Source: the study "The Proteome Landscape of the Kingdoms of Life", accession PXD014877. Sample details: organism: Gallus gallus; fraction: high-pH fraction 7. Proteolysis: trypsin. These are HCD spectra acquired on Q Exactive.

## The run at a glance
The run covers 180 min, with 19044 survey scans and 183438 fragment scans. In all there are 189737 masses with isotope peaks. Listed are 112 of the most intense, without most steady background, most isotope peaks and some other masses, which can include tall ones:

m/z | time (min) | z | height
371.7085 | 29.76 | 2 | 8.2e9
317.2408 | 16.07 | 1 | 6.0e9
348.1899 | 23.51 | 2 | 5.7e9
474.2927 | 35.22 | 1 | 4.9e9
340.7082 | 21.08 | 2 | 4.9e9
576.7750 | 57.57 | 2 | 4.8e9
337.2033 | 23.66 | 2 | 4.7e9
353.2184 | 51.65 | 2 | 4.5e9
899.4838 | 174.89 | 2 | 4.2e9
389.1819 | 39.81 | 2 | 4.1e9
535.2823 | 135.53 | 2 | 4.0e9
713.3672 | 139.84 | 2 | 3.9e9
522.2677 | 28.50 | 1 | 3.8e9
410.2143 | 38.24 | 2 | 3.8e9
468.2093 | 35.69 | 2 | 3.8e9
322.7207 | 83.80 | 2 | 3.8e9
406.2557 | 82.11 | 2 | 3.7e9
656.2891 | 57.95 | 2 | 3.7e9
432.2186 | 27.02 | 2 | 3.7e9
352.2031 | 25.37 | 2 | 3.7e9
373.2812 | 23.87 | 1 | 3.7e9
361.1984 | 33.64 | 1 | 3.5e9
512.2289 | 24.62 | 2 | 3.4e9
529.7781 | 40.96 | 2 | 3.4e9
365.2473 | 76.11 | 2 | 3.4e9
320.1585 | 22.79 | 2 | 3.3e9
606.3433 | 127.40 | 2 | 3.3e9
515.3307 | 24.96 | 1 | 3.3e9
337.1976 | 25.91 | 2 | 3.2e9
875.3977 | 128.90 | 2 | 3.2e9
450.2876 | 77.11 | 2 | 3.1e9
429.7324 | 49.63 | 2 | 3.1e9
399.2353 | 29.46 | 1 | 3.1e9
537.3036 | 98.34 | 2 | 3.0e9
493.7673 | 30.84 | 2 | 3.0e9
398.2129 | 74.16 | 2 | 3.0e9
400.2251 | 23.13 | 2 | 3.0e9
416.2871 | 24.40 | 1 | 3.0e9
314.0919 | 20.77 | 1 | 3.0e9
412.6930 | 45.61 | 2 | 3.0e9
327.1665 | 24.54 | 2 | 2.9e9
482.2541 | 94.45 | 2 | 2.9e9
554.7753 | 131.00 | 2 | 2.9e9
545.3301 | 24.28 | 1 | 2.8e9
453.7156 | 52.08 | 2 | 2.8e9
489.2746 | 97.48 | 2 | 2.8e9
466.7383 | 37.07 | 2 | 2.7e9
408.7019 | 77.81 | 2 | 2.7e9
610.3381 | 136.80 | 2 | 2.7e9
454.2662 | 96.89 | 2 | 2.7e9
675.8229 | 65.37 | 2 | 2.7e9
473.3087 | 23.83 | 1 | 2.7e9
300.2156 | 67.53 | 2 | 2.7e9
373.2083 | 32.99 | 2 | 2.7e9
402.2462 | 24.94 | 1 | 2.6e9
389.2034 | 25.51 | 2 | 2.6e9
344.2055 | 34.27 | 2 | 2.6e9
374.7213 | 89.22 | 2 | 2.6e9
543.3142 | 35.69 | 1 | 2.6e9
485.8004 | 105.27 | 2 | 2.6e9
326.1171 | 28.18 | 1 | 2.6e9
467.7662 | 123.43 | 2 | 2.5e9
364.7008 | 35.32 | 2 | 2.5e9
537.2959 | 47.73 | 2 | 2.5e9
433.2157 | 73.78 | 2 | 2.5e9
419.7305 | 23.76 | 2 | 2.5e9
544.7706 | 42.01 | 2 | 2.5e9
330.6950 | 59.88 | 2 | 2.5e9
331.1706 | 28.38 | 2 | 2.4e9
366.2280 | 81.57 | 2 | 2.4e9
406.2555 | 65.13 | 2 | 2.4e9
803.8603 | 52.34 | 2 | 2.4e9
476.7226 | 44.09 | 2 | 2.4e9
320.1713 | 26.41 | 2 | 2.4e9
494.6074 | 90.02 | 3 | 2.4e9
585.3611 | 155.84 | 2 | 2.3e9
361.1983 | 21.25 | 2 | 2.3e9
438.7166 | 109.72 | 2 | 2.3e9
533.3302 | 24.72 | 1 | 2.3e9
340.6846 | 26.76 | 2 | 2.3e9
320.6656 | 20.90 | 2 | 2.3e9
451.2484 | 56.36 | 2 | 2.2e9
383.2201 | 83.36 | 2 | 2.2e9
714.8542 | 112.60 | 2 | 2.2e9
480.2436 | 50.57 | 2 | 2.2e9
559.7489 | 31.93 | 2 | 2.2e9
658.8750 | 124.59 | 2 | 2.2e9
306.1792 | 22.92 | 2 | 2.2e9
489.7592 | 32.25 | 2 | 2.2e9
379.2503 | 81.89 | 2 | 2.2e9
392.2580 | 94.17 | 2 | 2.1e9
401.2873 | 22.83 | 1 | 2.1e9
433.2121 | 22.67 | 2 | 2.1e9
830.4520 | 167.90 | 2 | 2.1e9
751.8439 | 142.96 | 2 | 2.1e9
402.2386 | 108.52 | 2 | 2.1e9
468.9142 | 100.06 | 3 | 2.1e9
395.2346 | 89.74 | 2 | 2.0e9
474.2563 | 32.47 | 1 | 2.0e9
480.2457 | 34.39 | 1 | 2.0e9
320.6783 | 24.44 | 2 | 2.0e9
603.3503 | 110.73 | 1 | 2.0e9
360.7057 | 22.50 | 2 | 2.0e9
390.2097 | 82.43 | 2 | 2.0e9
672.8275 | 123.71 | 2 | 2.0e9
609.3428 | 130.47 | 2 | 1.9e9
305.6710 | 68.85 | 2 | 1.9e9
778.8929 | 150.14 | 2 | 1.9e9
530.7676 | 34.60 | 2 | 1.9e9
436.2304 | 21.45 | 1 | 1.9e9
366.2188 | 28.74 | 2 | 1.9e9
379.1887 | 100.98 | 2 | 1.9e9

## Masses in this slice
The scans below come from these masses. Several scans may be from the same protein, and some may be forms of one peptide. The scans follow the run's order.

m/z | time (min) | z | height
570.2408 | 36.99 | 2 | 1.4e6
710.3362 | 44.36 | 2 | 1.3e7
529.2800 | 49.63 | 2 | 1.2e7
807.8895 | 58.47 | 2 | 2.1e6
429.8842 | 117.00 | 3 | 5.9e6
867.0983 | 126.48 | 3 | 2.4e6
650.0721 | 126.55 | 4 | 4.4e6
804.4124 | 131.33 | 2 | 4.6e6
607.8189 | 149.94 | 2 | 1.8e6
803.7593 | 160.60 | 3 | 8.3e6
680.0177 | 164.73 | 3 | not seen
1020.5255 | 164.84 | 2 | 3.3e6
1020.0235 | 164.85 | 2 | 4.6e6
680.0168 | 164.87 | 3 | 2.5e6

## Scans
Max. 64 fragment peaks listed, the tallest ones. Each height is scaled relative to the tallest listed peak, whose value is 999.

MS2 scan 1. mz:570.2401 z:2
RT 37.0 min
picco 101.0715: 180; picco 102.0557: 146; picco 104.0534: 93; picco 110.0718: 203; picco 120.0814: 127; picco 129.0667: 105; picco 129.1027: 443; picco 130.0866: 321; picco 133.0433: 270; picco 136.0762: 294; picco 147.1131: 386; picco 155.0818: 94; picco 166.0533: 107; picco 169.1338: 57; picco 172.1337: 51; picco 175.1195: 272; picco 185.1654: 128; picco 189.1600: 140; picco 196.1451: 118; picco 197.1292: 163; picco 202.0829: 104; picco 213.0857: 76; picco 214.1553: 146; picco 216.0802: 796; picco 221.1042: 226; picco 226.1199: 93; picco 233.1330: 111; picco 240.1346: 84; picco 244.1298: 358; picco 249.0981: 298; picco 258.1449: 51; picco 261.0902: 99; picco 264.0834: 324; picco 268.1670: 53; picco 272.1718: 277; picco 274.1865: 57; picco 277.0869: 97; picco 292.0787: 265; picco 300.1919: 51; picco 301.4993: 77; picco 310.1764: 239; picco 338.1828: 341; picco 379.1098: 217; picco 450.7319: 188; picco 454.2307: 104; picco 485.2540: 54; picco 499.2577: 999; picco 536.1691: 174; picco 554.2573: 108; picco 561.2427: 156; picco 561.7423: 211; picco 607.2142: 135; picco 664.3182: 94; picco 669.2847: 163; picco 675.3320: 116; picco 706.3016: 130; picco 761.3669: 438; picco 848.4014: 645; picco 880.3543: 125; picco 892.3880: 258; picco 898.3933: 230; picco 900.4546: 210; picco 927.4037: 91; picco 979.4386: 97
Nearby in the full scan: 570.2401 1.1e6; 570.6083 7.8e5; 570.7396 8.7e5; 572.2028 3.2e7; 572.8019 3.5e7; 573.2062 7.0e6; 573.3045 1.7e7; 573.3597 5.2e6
Candidate peptides: {"C[Carbamidomethyl]MSPDDSTVK": "99%"}
From: Microtubule associated protein 1A (MAP1A, A0A8V0X6D0)
Identified fragments:
104.05	immonium M
129.10	y_1-H2O
130.09	y_1-NH3
133.04	a_1
147.11	y_1
264.08	a_2
292.08	b_2
379.11	b_3
664.32	y_6
761.37	y_7
848.40	y_8
979.44	y_9

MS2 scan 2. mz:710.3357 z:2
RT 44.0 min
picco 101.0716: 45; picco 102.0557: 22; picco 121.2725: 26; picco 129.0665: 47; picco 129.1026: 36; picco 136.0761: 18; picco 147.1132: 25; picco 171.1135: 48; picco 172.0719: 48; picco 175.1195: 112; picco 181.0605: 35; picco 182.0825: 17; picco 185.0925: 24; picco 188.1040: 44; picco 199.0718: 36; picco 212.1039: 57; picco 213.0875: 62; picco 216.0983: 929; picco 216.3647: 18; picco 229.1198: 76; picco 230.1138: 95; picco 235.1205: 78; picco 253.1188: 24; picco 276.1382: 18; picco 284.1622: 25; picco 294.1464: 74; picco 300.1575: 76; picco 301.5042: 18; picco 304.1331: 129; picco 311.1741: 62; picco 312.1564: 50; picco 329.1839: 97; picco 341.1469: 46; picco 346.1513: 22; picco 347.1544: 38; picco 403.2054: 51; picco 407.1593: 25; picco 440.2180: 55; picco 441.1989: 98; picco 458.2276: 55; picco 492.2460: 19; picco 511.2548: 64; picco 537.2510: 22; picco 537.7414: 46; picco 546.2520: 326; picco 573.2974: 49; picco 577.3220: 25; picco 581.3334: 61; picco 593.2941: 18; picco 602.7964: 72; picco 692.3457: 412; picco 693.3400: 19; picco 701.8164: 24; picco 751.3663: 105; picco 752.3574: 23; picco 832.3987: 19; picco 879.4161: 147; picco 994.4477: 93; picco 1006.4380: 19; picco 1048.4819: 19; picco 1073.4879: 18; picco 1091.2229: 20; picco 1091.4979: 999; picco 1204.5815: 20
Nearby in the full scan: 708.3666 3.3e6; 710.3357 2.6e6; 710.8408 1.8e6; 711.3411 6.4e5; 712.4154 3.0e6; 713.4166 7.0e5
Candidate peptides: {"TNIPDQGTTTTDR": "95%"}
From: Microtubule associated protein 1A (MAP1A, A0A8V0X6D0)
Identified fragments:
101.07	immonium Q
175.12	y_1
185.09	internal PD-CO
188.10	a_2
199.07	b_2-NH3
213.09	internal PD
216.10	b_2
311.17	b_3-H2O
312.16	b_3-NH3
329.18	b_3
341.15	internal PDQ
440.22	y_8^2
492.25	y_4
537.25	y_10-H2O^2
537.74	y_10-NH3^2
546.25	y_10^2
593.29	y_5
602.80	y_11^2
701.82	prec-NH3^2
751.37	y_7
879.42	y_8
994.45	y_9
1073.49	y_10-H2O
1091.50	y_10
1204.58	y_11

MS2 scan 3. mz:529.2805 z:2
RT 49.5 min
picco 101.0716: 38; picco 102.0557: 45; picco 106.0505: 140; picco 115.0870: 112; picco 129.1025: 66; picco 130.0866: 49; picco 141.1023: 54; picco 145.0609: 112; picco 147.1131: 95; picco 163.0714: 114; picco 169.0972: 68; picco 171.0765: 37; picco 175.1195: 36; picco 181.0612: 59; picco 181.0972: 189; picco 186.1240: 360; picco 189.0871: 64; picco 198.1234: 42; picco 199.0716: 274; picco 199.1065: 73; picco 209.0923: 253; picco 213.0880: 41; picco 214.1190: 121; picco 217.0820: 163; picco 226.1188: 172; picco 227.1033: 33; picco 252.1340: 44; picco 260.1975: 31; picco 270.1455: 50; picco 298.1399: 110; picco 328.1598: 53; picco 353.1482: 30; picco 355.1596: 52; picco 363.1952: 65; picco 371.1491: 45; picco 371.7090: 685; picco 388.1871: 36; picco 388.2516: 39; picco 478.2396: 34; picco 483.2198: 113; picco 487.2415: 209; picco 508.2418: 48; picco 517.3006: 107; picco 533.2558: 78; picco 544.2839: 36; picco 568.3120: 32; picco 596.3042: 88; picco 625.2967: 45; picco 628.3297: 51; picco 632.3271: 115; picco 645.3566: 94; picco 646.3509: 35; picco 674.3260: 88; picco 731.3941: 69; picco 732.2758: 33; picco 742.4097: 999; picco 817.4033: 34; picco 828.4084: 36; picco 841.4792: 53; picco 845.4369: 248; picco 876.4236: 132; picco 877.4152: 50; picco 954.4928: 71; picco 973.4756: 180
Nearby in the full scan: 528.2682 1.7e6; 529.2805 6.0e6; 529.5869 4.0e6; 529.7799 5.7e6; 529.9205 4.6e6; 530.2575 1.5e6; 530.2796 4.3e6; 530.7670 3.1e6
Candidate peptides: {"ESVPQEQLK": "99%"}
From: Microtubule associated protein 1A (MAP1A, A0A8V0X6D0)
Identified fragments:
101.07	immonium Q
102.06	a_1
129.10	y_1-H2O
130.09	y_1-NH3
147.11	y_1
189.09	a_2
198.12	internal PQ-CO
199.07	b_2-H2O
217.08	b_2
226.12	internal PQ
260.20	y_2
298.14	b_3-H2O
355.16	internal PQE
363.20	y_6-NH3^2
371.71	y_6^2
388.25	y_3
483.22	internal PQEQ
517.30	y_4
596.30	internal PQEQL
628.33	y_5-NH3
645.36	y_5
742.41	y_6
841.48	y_7

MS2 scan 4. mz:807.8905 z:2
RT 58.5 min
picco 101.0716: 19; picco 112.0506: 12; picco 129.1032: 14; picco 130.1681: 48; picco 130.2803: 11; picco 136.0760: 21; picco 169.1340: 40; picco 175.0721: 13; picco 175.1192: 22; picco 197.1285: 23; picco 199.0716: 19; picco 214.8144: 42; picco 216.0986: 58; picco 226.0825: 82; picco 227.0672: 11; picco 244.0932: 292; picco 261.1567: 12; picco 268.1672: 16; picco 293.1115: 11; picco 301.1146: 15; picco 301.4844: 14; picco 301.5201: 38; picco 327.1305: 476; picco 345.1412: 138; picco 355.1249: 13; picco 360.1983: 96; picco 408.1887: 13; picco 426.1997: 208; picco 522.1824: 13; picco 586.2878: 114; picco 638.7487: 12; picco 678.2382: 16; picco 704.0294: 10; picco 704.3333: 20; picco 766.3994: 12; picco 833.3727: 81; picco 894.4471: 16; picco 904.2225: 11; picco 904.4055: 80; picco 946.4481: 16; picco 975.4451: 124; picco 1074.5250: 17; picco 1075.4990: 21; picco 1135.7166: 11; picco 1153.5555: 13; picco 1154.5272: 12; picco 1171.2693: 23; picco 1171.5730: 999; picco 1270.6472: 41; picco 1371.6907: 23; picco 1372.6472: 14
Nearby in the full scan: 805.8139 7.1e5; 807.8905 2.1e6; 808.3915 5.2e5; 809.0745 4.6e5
Candidate peptides: {"NETVPVAAETQDGQR": "99%"}
From: Formin-2 (FMN2, A0A8V0Y1A2)
Identified fragments:
101.07	immonium Q
169.13	internal VP-CO
175.12	y_1
197.13	internal VP
216.10	a_2
226.08	b_2-H2O
227.07	b_2-NH3
244.09	b_2
268.17	internal PVA
301.11	internal QDG
327.13	b_3-H2O
345.14	b_3
360.20	y_3
408.19	y_7-H2O^2
426.20	b_4-H2O
586.29	y_11^2
704.33	y_6
833.37	y_7
904.41	y_8
975.45	y_9
1074.53	y_10
1153.56	y_11-H2O
1154.53	y_11-NH3
1171.57	y_11
1270.65	y_12
1371.69	y_13

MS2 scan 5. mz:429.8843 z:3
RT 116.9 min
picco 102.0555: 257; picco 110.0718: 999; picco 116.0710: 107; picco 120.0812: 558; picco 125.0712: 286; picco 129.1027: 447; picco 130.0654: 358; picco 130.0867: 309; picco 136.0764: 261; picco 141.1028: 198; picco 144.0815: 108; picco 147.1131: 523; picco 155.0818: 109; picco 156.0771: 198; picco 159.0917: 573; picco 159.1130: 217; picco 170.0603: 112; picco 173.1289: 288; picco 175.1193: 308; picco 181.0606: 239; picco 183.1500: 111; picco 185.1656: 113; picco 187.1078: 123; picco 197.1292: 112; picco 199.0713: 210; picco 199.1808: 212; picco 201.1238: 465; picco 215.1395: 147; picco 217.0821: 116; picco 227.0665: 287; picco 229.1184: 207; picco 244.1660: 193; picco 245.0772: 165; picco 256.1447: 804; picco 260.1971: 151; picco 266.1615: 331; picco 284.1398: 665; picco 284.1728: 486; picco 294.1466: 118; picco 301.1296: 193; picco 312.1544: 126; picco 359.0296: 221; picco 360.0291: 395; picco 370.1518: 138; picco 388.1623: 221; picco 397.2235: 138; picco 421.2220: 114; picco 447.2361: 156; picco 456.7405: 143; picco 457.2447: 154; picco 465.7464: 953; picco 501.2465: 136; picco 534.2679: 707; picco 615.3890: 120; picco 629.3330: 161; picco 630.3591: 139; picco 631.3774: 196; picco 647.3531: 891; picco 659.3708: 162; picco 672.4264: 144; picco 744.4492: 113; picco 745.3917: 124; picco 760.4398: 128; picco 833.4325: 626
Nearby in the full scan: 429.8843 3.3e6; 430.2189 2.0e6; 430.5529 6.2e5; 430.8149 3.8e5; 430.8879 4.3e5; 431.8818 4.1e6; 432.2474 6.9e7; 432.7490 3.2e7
Candidate peptides: {"EDLPWLSYHK": "99%"}
From: Microtubule associated protein 1A (MAP1A, A0A8V0X6D0)
Identified fragments:
102.06	a_1
110.07	immonium H
129.10	y_1-H2O
130.09	y_1-NH3
136.08	immonium Y
147.11	y_1
159.09	immonium W
173.13	internal LS-CO
201.12	internal LS
217.08	a_2
227.07	b_2-H2O
229.12	internal DL
245.08	b_2
256.14	internal PW-CO
266.16	y_2-H2O
284.14	internal PW
284.17	y_2
301.13	internal YH
370.15	internal SYH-H2O
388.16	internal SYH
397.22	internal LPW
447.24	y_3
456.74	y_7-H2O^2
457.24	y_7-H2O^2+i
465.75	y_7^2
501.25	internal LSYH
534.27	y_4
647.35	y_5
833.43	y_6

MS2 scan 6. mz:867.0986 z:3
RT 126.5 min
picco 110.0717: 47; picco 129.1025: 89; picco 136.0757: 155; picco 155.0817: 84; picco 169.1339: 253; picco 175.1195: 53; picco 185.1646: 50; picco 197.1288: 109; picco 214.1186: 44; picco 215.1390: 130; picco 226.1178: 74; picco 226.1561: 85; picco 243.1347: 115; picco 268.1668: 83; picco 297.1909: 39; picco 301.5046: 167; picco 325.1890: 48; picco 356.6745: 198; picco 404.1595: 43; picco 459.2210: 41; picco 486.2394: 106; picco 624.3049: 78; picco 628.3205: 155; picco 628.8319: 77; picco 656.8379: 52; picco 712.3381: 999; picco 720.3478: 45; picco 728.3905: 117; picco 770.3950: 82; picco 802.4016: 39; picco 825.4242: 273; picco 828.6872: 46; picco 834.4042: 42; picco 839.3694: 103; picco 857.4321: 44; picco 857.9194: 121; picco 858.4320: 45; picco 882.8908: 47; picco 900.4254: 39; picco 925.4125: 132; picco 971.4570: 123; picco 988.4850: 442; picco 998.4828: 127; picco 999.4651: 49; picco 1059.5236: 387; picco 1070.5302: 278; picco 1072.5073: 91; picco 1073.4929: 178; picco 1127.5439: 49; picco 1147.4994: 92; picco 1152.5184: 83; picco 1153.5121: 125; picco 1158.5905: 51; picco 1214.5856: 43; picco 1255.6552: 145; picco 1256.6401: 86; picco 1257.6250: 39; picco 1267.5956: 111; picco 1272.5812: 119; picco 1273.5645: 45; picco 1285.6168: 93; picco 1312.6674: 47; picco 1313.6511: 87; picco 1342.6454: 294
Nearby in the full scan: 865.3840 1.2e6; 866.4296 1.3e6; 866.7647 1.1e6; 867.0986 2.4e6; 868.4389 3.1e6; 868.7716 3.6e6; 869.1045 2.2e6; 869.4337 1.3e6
Candidate peptides: {"SSAAIGHFEAVGSAGPVAYLPESHSR as its M+2 isotope": "99%"}
From: Microtubule associated protein 1A (MAP1A, A0A8V0X6D0)
Identified fragments:
110.07	immonium H
136.08	immonium Y
155.08	internal GP
169.13	internal PV-CO
175.12	y_1
197.13	internal PV
226.12	internal AGP
268.17	internal PVA
325.19	internal AGPV
356.67	y_6^2
486.24	y_4
624.30	b_7
628.32	y_11^2
656.84	y_12^2
712.34	y_6
720.35	b_16^2
825.42	y_7
900.43	b_9
971.46	b_10
988.49	y_8
1059.52	y_9
1070.53	b_11
1127.54	b_12
1158.59	y_10
1214.59	b_13
1255.66	y_11
1257.63	a_14
1267.60	b_14-H2O
1285.62	b_14
1312.67	y_12
1342.65	b_15

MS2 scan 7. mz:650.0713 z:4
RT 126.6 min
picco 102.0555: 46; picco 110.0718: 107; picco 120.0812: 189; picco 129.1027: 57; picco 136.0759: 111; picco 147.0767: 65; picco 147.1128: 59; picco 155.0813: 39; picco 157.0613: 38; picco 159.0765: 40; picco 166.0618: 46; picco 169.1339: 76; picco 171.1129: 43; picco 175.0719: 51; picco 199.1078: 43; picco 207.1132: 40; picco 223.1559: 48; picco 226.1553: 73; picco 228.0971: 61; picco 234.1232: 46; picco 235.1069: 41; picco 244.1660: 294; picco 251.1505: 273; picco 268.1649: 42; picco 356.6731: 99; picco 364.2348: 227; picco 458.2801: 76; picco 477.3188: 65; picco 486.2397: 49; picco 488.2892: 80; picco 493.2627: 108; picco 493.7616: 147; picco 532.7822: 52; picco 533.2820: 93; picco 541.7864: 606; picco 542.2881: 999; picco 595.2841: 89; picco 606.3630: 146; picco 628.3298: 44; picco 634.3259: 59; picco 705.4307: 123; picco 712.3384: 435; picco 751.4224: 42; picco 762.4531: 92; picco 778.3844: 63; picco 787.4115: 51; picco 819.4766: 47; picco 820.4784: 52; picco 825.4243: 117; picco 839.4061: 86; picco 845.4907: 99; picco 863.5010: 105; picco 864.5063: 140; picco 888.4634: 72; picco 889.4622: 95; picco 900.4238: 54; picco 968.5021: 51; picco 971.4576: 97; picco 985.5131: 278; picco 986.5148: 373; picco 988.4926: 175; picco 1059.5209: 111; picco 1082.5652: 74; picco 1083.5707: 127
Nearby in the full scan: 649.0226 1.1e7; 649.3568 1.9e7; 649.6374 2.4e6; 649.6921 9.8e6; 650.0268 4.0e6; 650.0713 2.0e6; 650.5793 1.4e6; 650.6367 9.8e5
Candidate peptides: {"SSAAIGHFEAVGSAGPVAYLPESHSR": "90%"}
From: Microtubule associated protein 1A (MAP1A, A0A8V0X6D0)
Identified fragments:
102.06	immonium E
110.07	immonium H
120.08	immonium F
136.08	immonium Y
147.08	a_2
157.06	b_2-H2O
175.07	b_2
228.10	b_3-H2O
268.16	internal PVA
356.67	y_6^2
486.24	y_4
628.33	y_11^2
712.34	y_6
825.42	y_7
900.42	b_9
971.46	b_10
988.49	y_8
1059.52	y_9
Further peaks fit a co-eluting peptide: LHIIEVGTPPTGNQPFPK (3+, m/z 649.02): y_1 147.11, y_2 244.17, b_2 251.15, b_3 364.23, b_4 477.32, y_4 488.29, b_5 606.36, b_6 705.43, b_7 762.45, y_7 787.41, b_8 863.50, y_8 888.46, y_9 985.51, y_10 1082.57

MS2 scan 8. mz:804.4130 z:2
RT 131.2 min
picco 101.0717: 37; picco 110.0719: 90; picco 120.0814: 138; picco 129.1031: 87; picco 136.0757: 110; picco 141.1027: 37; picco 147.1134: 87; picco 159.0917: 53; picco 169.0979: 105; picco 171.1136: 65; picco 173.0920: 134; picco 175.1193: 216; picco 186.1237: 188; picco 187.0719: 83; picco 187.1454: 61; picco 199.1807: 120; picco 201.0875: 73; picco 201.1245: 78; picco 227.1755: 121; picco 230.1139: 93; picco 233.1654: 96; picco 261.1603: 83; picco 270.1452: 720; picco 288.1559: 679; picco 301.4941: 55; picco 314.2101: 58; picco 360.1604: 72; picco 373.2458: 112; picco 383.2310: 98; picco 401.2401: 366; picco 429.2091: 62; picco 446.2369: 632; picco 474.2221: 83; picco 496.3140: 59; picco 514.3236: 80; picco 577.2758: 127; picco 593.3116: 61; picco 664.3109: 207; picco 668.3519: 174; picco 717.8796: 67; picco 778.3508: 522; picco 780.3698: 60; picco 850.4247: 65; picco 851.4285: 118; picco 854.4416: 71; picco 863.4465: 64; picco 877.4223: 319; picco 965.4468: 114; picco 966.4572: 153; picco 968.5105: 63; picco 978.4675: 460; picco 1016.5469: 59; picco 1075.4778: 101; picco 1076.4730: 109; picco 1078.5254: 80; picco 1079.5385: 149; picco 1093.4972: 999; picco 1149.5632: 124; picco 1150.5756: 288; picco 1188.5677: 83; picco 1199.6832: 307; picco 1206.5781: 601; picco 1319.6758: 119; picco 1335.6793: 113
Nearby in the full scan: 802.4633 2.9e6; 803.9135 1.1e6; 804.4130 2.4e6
Candidate peptides: {"SSLLLDTVNSMPSSR as its M+1 isotope": "99%"}
From: Microtubule associated protein 1A (MAP1A, A0A8V0X6D0)
Identified fragments:
175.12	y_1
199.18	internal LL-CO
201.12	internal SL
227.18	internal LL
270.15	b_3-H2O
288.16	b_3
314.21	internal SLL
373.25	a_4
383.23	b_4-H2O
401.24	b_4
429.21	y_4-NH3
446.24	y_4
496.31	b_5-H2O
514.32	b_5
577.28	y_5
664.31	y_6
778.35	y_7
877.42	y_8
978.47	y_9
1075.48	y_10-H2O
1076.47	y_10-NH3
1093.50	y_10
1188.57	y_11-H2O
1206.58	y_11
1319.68	y_12

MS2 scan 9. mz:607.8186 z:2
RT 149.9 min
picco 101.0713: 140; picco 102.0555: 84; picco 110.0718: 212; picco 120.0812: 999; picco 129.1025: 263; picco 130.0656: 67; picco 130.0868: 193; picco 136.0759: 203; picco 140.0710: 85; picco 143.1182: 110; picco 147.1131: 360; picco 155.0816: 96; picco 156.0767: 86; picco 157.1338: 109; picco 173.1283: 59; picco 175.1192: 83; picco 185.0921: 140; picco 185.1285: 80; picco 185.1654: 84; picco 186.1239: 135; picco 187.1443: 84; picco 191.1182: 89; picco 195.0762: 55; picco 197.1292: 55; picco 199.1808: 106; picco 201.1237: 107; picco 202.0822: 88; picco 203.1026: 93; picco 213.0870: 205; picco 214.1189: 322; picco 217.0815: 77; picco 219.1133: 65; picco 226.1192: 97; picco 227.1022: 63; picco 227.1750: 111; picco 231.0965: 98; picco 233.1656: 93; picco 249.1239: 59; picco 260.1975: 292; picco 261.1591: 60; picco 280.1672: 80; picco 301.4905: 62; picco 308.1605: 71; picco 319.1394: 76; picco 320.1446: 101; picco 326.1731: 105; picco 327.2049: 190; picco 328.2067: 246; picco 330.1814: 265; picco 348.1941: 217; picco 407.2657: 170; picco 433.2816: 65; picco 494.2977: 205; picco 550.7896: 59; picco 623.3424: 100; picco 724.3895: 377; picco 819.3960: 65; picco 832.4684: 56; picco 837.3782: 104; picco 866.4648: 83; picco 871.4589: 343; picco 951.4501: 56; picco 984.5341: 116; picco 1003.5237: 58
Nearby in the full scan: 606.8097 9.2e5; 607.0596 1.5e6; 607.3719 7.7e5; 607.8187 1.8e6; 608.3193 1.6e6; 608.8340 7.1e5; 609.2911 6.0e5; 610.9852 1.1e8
Candidate peptides: {"ETLFTESFLK": "99%"}
From: Formin-2 (FMN2, A0A8V0Y1A2)
Identified fragments:
102.06	a_1
120.08	immonium F
129.10	y_1-H2O
130.09	y_1-NH3
147.11	y_1
203.10	a_2
213.09	b_2-H2O
217.08	internal ES
231.10	b_2
233.17	internal LF-CO
249.12	internal FT
260.20	y_2
261.16	internal LF
326.17	b_3-H2O
330.18	internal SFL-H2O
348.19	internal SFL
407.27	y_3
494.30	y_4
623.34	y_5
724.39	y_6
871.46	y_7
984.53	y_8

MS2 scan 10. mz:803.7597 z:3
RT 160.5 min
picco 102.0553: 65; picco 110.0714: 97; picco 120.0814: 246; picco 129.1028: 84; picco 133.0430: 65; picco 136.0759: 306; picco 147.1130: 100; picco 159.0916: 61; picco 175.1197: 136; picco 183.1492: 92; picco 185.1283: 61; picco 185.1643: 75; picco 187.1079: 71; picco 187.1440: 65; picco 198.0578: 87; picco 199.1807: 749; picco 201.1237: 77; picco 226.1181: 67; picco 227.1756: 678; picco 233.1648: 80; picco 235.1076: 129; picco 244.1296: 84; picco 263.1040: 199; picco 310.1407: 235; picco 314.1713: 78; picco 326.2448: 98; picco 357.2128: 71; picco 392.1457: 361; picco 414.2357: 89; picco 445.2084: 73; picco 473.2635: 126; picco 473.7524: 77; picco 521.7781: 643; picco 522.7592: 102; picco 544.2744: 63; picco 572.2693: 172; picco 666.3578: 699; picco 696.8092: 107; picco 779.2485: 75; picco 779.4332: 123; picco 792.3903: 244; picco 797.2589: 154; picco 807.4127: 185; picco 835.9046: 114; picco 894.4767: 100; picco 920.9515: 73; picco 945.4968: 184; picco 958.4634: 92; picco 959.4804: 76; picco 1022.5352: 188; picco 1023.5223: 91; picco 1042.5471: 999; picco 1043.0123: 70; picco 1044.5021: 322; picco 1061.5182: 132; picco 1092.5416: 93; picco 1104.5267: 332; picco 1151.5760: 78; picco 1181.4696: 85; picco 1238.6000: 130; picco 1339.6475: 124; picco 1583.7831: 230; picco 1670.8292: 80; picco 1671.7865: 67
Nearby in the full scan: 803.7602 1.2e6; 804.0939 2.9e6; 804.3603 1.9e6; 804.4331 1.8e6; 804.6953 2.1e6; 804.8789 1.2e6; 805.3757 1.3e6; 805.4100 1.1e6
Candidate peptides: {"IIVSGVGLSPFTSEGADIPGHIDK": "99%"}
From: Microtubule associated protein 1A (MAP1A, A0A8V0X6D0)
Identified fragments:
102.06	immonium E
110.07	immonium H
120.08	immonium F
129.10	y_1-H2O
147.11	y_1
199.18	a_2
227.18	b_2
244.13	y_2-H2O
326.24	b_3
357.21	y_3-H2O
666.36	y_6
779.43	y_7
792.39	y_15^2
835.90	y_16^2
894.48	y_8
920.95	y_18^2
1022.54	y_10
1151.58	y_11
1238.60	y_12
1339.65	y_13
1583.78	y_15

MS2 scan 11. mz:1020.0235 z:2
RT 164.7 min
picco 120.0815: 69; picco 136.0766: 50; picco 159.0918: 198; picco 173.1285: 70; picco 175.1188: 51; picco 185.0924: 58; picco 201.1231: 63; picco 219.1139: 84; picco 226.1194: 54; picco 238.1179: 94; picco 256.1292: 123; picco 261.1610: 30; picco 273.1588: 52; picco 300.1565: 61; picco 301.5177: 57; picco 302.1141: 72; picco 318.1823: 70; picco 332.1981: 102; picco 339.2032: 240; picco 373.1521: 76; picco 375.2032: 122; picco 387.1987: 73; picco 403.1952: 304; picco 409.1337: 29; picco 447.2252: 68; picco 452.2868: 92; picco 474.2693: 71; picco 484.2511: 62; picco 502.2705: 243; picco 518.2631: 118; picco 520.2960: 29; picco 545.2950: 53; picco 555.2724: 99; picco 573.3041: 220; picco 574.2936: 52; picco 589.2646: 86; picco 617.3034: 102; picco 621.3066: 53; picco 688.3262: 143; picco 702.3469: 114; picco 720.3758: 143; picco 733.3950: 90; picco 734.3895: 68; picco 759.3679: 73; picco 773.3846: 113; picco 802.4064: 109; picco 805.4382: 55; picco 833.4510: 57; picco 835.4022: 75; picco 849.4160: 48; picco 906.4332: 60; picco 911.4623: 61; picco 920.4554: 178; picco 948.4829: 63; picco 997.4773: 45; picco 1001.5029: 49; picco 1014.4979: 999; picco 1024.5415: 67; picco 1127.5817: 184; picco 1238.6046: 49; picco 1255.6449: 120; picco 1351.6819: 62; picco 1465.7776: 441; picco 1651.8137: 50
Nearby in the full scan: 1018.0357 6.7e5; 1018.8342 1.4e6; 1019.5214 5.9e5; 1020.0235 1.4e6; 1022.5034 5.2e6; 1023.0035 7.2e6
Candidate peptides: {"SLWDAPLQIPDNAVNTQR as its M+1 isotope": "99%"}
From: Microtubule associated protein 1A (MAP1A, A0A8V0X6D0)
Identified fragments:
159.09	immonium W
173.13	a_2
175.12	y_1
201.12	b_2
302.11	internal WD
339.20	internal PLQ
373.15	internal WDA
387.20	b_3
452.29	internal PLQI
518.26	y_4
733.40	y_13^2
802.41	y_7
911.46	b_8
997.48	y_9-NH3
1014.50	y_9
1024.54	b_9
1127.58	y_10
1238.60	y_11-NH3
1255.64	y_11
1351.68	y_12-NH3
1465.78	y_13
1651.81	y_15

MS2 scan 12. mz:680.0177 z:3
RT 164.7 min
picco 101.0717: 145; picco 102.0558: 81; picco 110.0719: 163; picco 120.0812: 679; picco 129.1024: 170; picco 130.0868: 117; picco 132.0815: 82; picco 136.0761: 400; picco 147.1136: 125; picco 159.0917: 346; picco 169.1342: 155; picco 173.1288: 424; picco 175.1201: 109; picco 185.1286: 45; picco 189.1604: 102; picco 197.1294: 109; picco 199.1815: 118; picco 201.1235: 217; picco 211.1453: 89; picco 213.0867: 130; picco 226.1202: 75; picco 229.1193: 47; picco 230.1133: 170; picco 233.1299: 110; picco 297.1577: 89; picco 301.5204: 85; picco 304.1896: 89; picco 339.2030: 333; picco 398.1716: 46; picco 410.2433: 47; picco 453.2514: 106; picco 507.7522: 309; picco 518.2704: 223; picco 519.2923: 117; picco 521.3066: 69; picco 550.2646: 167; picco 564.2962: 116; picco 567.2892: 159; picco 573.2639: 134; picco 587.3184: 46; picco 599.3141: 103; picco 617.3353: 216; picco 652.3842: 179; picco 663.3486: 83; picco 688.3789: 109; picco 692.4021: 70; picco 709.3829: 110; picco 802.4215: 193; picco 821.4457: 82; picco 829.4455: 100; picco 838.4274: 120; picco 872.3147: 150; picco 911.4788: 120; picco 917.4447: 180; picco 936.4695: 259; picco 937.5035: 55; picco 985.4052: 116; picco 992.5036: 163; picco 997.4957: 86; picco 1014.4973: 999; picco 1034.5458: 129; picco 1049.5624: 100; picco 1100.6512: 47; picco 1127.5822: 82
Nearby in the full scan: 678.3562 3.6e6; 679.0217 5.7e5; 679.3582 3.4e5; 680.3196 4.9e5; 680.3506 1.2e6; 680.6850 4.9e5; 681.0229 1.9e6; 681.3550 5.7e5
Candidate peptides: {"SLWDAPLQIPDNAVNTQR": "99%"}
From: Microtubule associated protein 1A (MAP1A, A0A8V0X6D0)
Identified fragments:
101.07	immonium Q
159.09	immonium W
173.13	a_2
175.12	y_1
201.12	b_2
339.20	internal PLQ
410.24	internal APLQ
507.75	y_9^2
518.27	y_4
564.30	y_10^2
573.26	b_5
617.34	y_5
688.38	y_6
802.42	y_7
911.48	b_8
917.44	y_8
1014.50	y_9
1127.58	y_10

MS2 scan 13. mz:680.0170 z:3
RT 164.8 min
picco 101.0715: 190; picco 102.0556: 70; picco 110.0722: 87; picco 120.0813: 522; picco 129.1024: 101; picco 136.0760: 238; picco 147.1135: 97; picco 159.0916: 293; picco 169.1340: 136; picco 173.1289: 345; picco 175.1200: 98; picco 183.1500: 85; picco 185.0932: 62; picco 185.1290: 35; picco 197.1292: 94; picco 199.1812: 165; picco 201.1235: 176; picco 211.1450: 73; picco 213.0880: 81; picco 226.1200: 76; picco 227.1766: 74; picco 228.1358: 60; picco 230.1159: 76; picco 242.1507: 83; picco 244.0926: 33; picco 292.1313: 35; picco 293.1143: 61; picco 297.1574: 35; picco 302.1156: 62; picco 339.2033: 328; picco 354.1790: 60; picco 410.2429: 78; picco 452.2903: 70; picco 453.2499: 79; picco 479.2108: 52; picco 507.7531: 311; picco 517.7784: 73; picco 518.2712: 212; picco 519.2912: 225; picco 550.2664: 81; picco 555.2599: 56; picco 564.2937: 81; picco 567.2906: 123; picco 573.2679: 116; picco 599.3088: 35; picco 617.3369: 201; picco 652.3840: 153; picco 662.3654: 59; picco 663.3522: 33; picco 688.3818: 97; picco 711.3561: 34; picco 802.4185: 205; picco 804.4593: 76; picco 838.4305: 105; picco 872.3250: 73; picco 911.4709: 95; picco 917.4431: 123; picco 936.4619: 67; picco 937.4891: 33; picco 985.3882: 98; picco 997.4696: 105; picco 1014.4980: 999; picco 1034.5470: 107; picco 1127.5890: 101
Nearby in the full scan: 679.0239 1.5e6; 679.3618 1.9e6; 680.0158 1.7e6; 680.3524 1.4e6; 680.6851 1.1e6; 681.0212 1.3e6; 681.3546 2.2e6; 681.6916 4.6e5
The same precursor as scan 12 and at about the same time. The peaks in common include scan 12's y_5, y_6, y_7, y_8, y_9, y_9^2, y_10 and y_10^2.
Candidate peptides: {"SLWDAPLQIPDNAVNTQR": "99%"}
From: Microtubule associated protein 1A (MAP1A, A0A8V0X6D0)
Identified fragments:
101.07	immonium Q
159.09	immonium W
173.13	a_2
175.12	y_1
183.15	internal PL-CO
185.09	internal PD-CO
201.12	b_2
211.15	internal PL
213.09	internal PD
230.12	internal TQ
242.15	internal LQ
302.12	internal WD
339.20	internal PLQ
410.24	internal APLQ
452.29	internal PLQI
507.75	y_9^2
518.27	y_4
555.26	b_5-H2O
564.29	y_10^2
573.27	b_5
617.34	y_5
688.38	y_6
802.42	y_7
911.47	b_8
917.44	y_8
997.47	y_9-NH3
1014.50	y_9
1127.59	y_10

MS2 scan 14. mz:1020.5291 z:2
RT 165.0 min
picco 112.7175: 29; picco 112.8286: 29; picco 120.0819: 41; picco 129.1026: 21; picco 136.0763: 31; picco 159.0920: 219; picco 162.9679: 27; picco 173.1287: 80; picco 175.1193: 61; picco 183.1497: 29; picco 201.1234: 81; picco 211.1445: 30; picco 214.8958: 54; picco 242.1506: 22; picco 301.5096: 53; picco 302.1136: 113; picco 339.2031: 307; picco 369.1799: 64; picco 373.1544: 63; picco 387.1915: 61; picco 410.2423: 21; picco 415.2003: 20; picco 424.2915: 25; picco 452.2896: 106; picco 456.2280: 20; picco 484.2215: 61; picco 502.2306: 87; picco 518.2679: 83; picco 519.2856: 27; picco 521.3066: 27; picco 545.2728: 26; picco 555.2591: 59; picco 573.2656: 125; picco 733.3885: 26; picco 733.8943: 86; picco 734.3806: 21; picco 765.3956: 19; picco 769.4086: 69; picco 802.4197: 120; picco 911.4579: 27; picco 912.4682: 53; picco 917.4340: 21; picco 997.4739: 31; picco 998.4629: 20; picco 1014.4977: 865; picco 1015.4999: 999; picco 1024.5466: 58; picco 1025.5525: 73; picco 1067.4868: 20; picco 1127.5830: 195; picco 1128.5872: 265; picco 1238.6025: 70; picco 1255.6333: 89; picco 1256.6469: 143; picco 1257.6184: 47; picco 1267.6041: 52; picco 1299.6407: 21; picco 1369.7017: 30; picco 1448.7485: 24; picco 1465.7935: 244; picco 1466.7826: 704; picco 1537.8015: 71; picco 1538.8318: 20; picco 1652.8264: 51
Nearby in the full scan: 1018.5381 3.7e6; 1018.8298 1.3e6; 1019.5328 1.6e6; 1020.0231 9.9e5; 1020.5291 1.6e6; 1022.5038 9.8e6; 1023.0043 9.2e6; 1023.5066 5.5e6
Candidate peptides: {"SLWDAPLQIPDNAVNTQR as its M+2 isotope": "99%"}
From: Microtubule associated protein 1A (MAP1A, A0A8V0X6D0)
Identified fragments:
159.09	immonium W
173.13	a_2
175.12	y_1
183.15	internal PL-CO
201.12	b_2
211.14	internal PL
242.15	internal LQ
302.11	internal WD
339.20	internal PLQ
410.24	internal APLQ
415.20	internal LWD
452.29	internal PLQI
484.22	b_4-H2O
502.23	b_4
518.27	y_4
545.27	a_5
555.26	b_5-H2O
573.27	b_5
733.39	y_13^2
733.89	y_13^2+i
765.40	b_7-H2O
802.42	y_7
911.46	b_8
912.47	b_8+i
917.43	y_8
997.47	y_9-NH3
1014.50	y_9
1015.50	y_9+i
1024.55	b_9
1025.55	b_9+i
1127.58	y_10
1128.59	y_10+i
1238.60	y_11-NH3
1255.63	y_11
1256.65	y_11+i
1448.75	y_13-NH3
1465.79	y_13

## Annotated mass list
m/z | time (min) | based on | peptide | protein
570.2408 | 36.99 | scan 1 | C[Carbamidomethyl]MSPDDSTVK | MAP1A
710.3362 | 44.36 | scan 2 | TNIPDQGTTTTDR | MAP1A
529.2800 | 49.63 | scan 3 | ESVPQEQLK | MAP1A
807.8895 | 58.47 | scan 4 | NETVPVAAETQDGQR | FMN2
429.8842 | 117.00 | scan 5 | EDLPWLSYHK | MAP1A
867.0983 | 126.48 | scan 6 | SSAAIGHFEAVGSAGPVAYLPESHSR as its M+2 isotope | MAP1A
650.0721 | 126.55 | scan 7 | SSAAIGHFEAVGSAGPVAYLPESHSR | MAP1A
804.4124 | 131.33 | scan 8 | SSLLLDTVNSMPSSR as its M+1 isotope | MAP1A
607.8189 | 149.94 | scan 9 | ETLFTESFLK | FMN2
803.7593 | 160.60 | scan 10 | IIVSGVGLSPFTSEGADIPGHIDK | MAP1A
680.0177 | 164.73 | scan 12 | SLWDAPLQIPDNAVNTQR | MAP1A
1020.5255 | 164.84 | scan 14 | SLWDAPLQIPDNAVNTQR as its M+2 isotope | MAP1A
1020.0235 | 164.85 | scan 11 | SLWDAPLQIPDNAVNTQR as its M+1 isotope | MAP1A
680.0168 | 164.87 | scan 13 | SLWDAPLQIPDNAVNTQR | MAP1A

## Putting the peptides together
- Scans 1, 2, 3, 5, 6, 7, 8, 10, 11, 12, 13 and 14: 8 peptides of Microtubule associated protein 1A (MAP1A, A0A8V0X6D0). These scans cover residues 802-814, 1153-1167, 1296-1305, 1412-1421, 2084-2109, 2158-2181, 2597-2605 and 2650-2667 of its 3235 residues.
- Scans 4 and 9: 2 peptides of Formin-2 (FMN2, A0A8V0Y1A2). These scans cover residues 16-25 and 258-272 of its 1797 residues.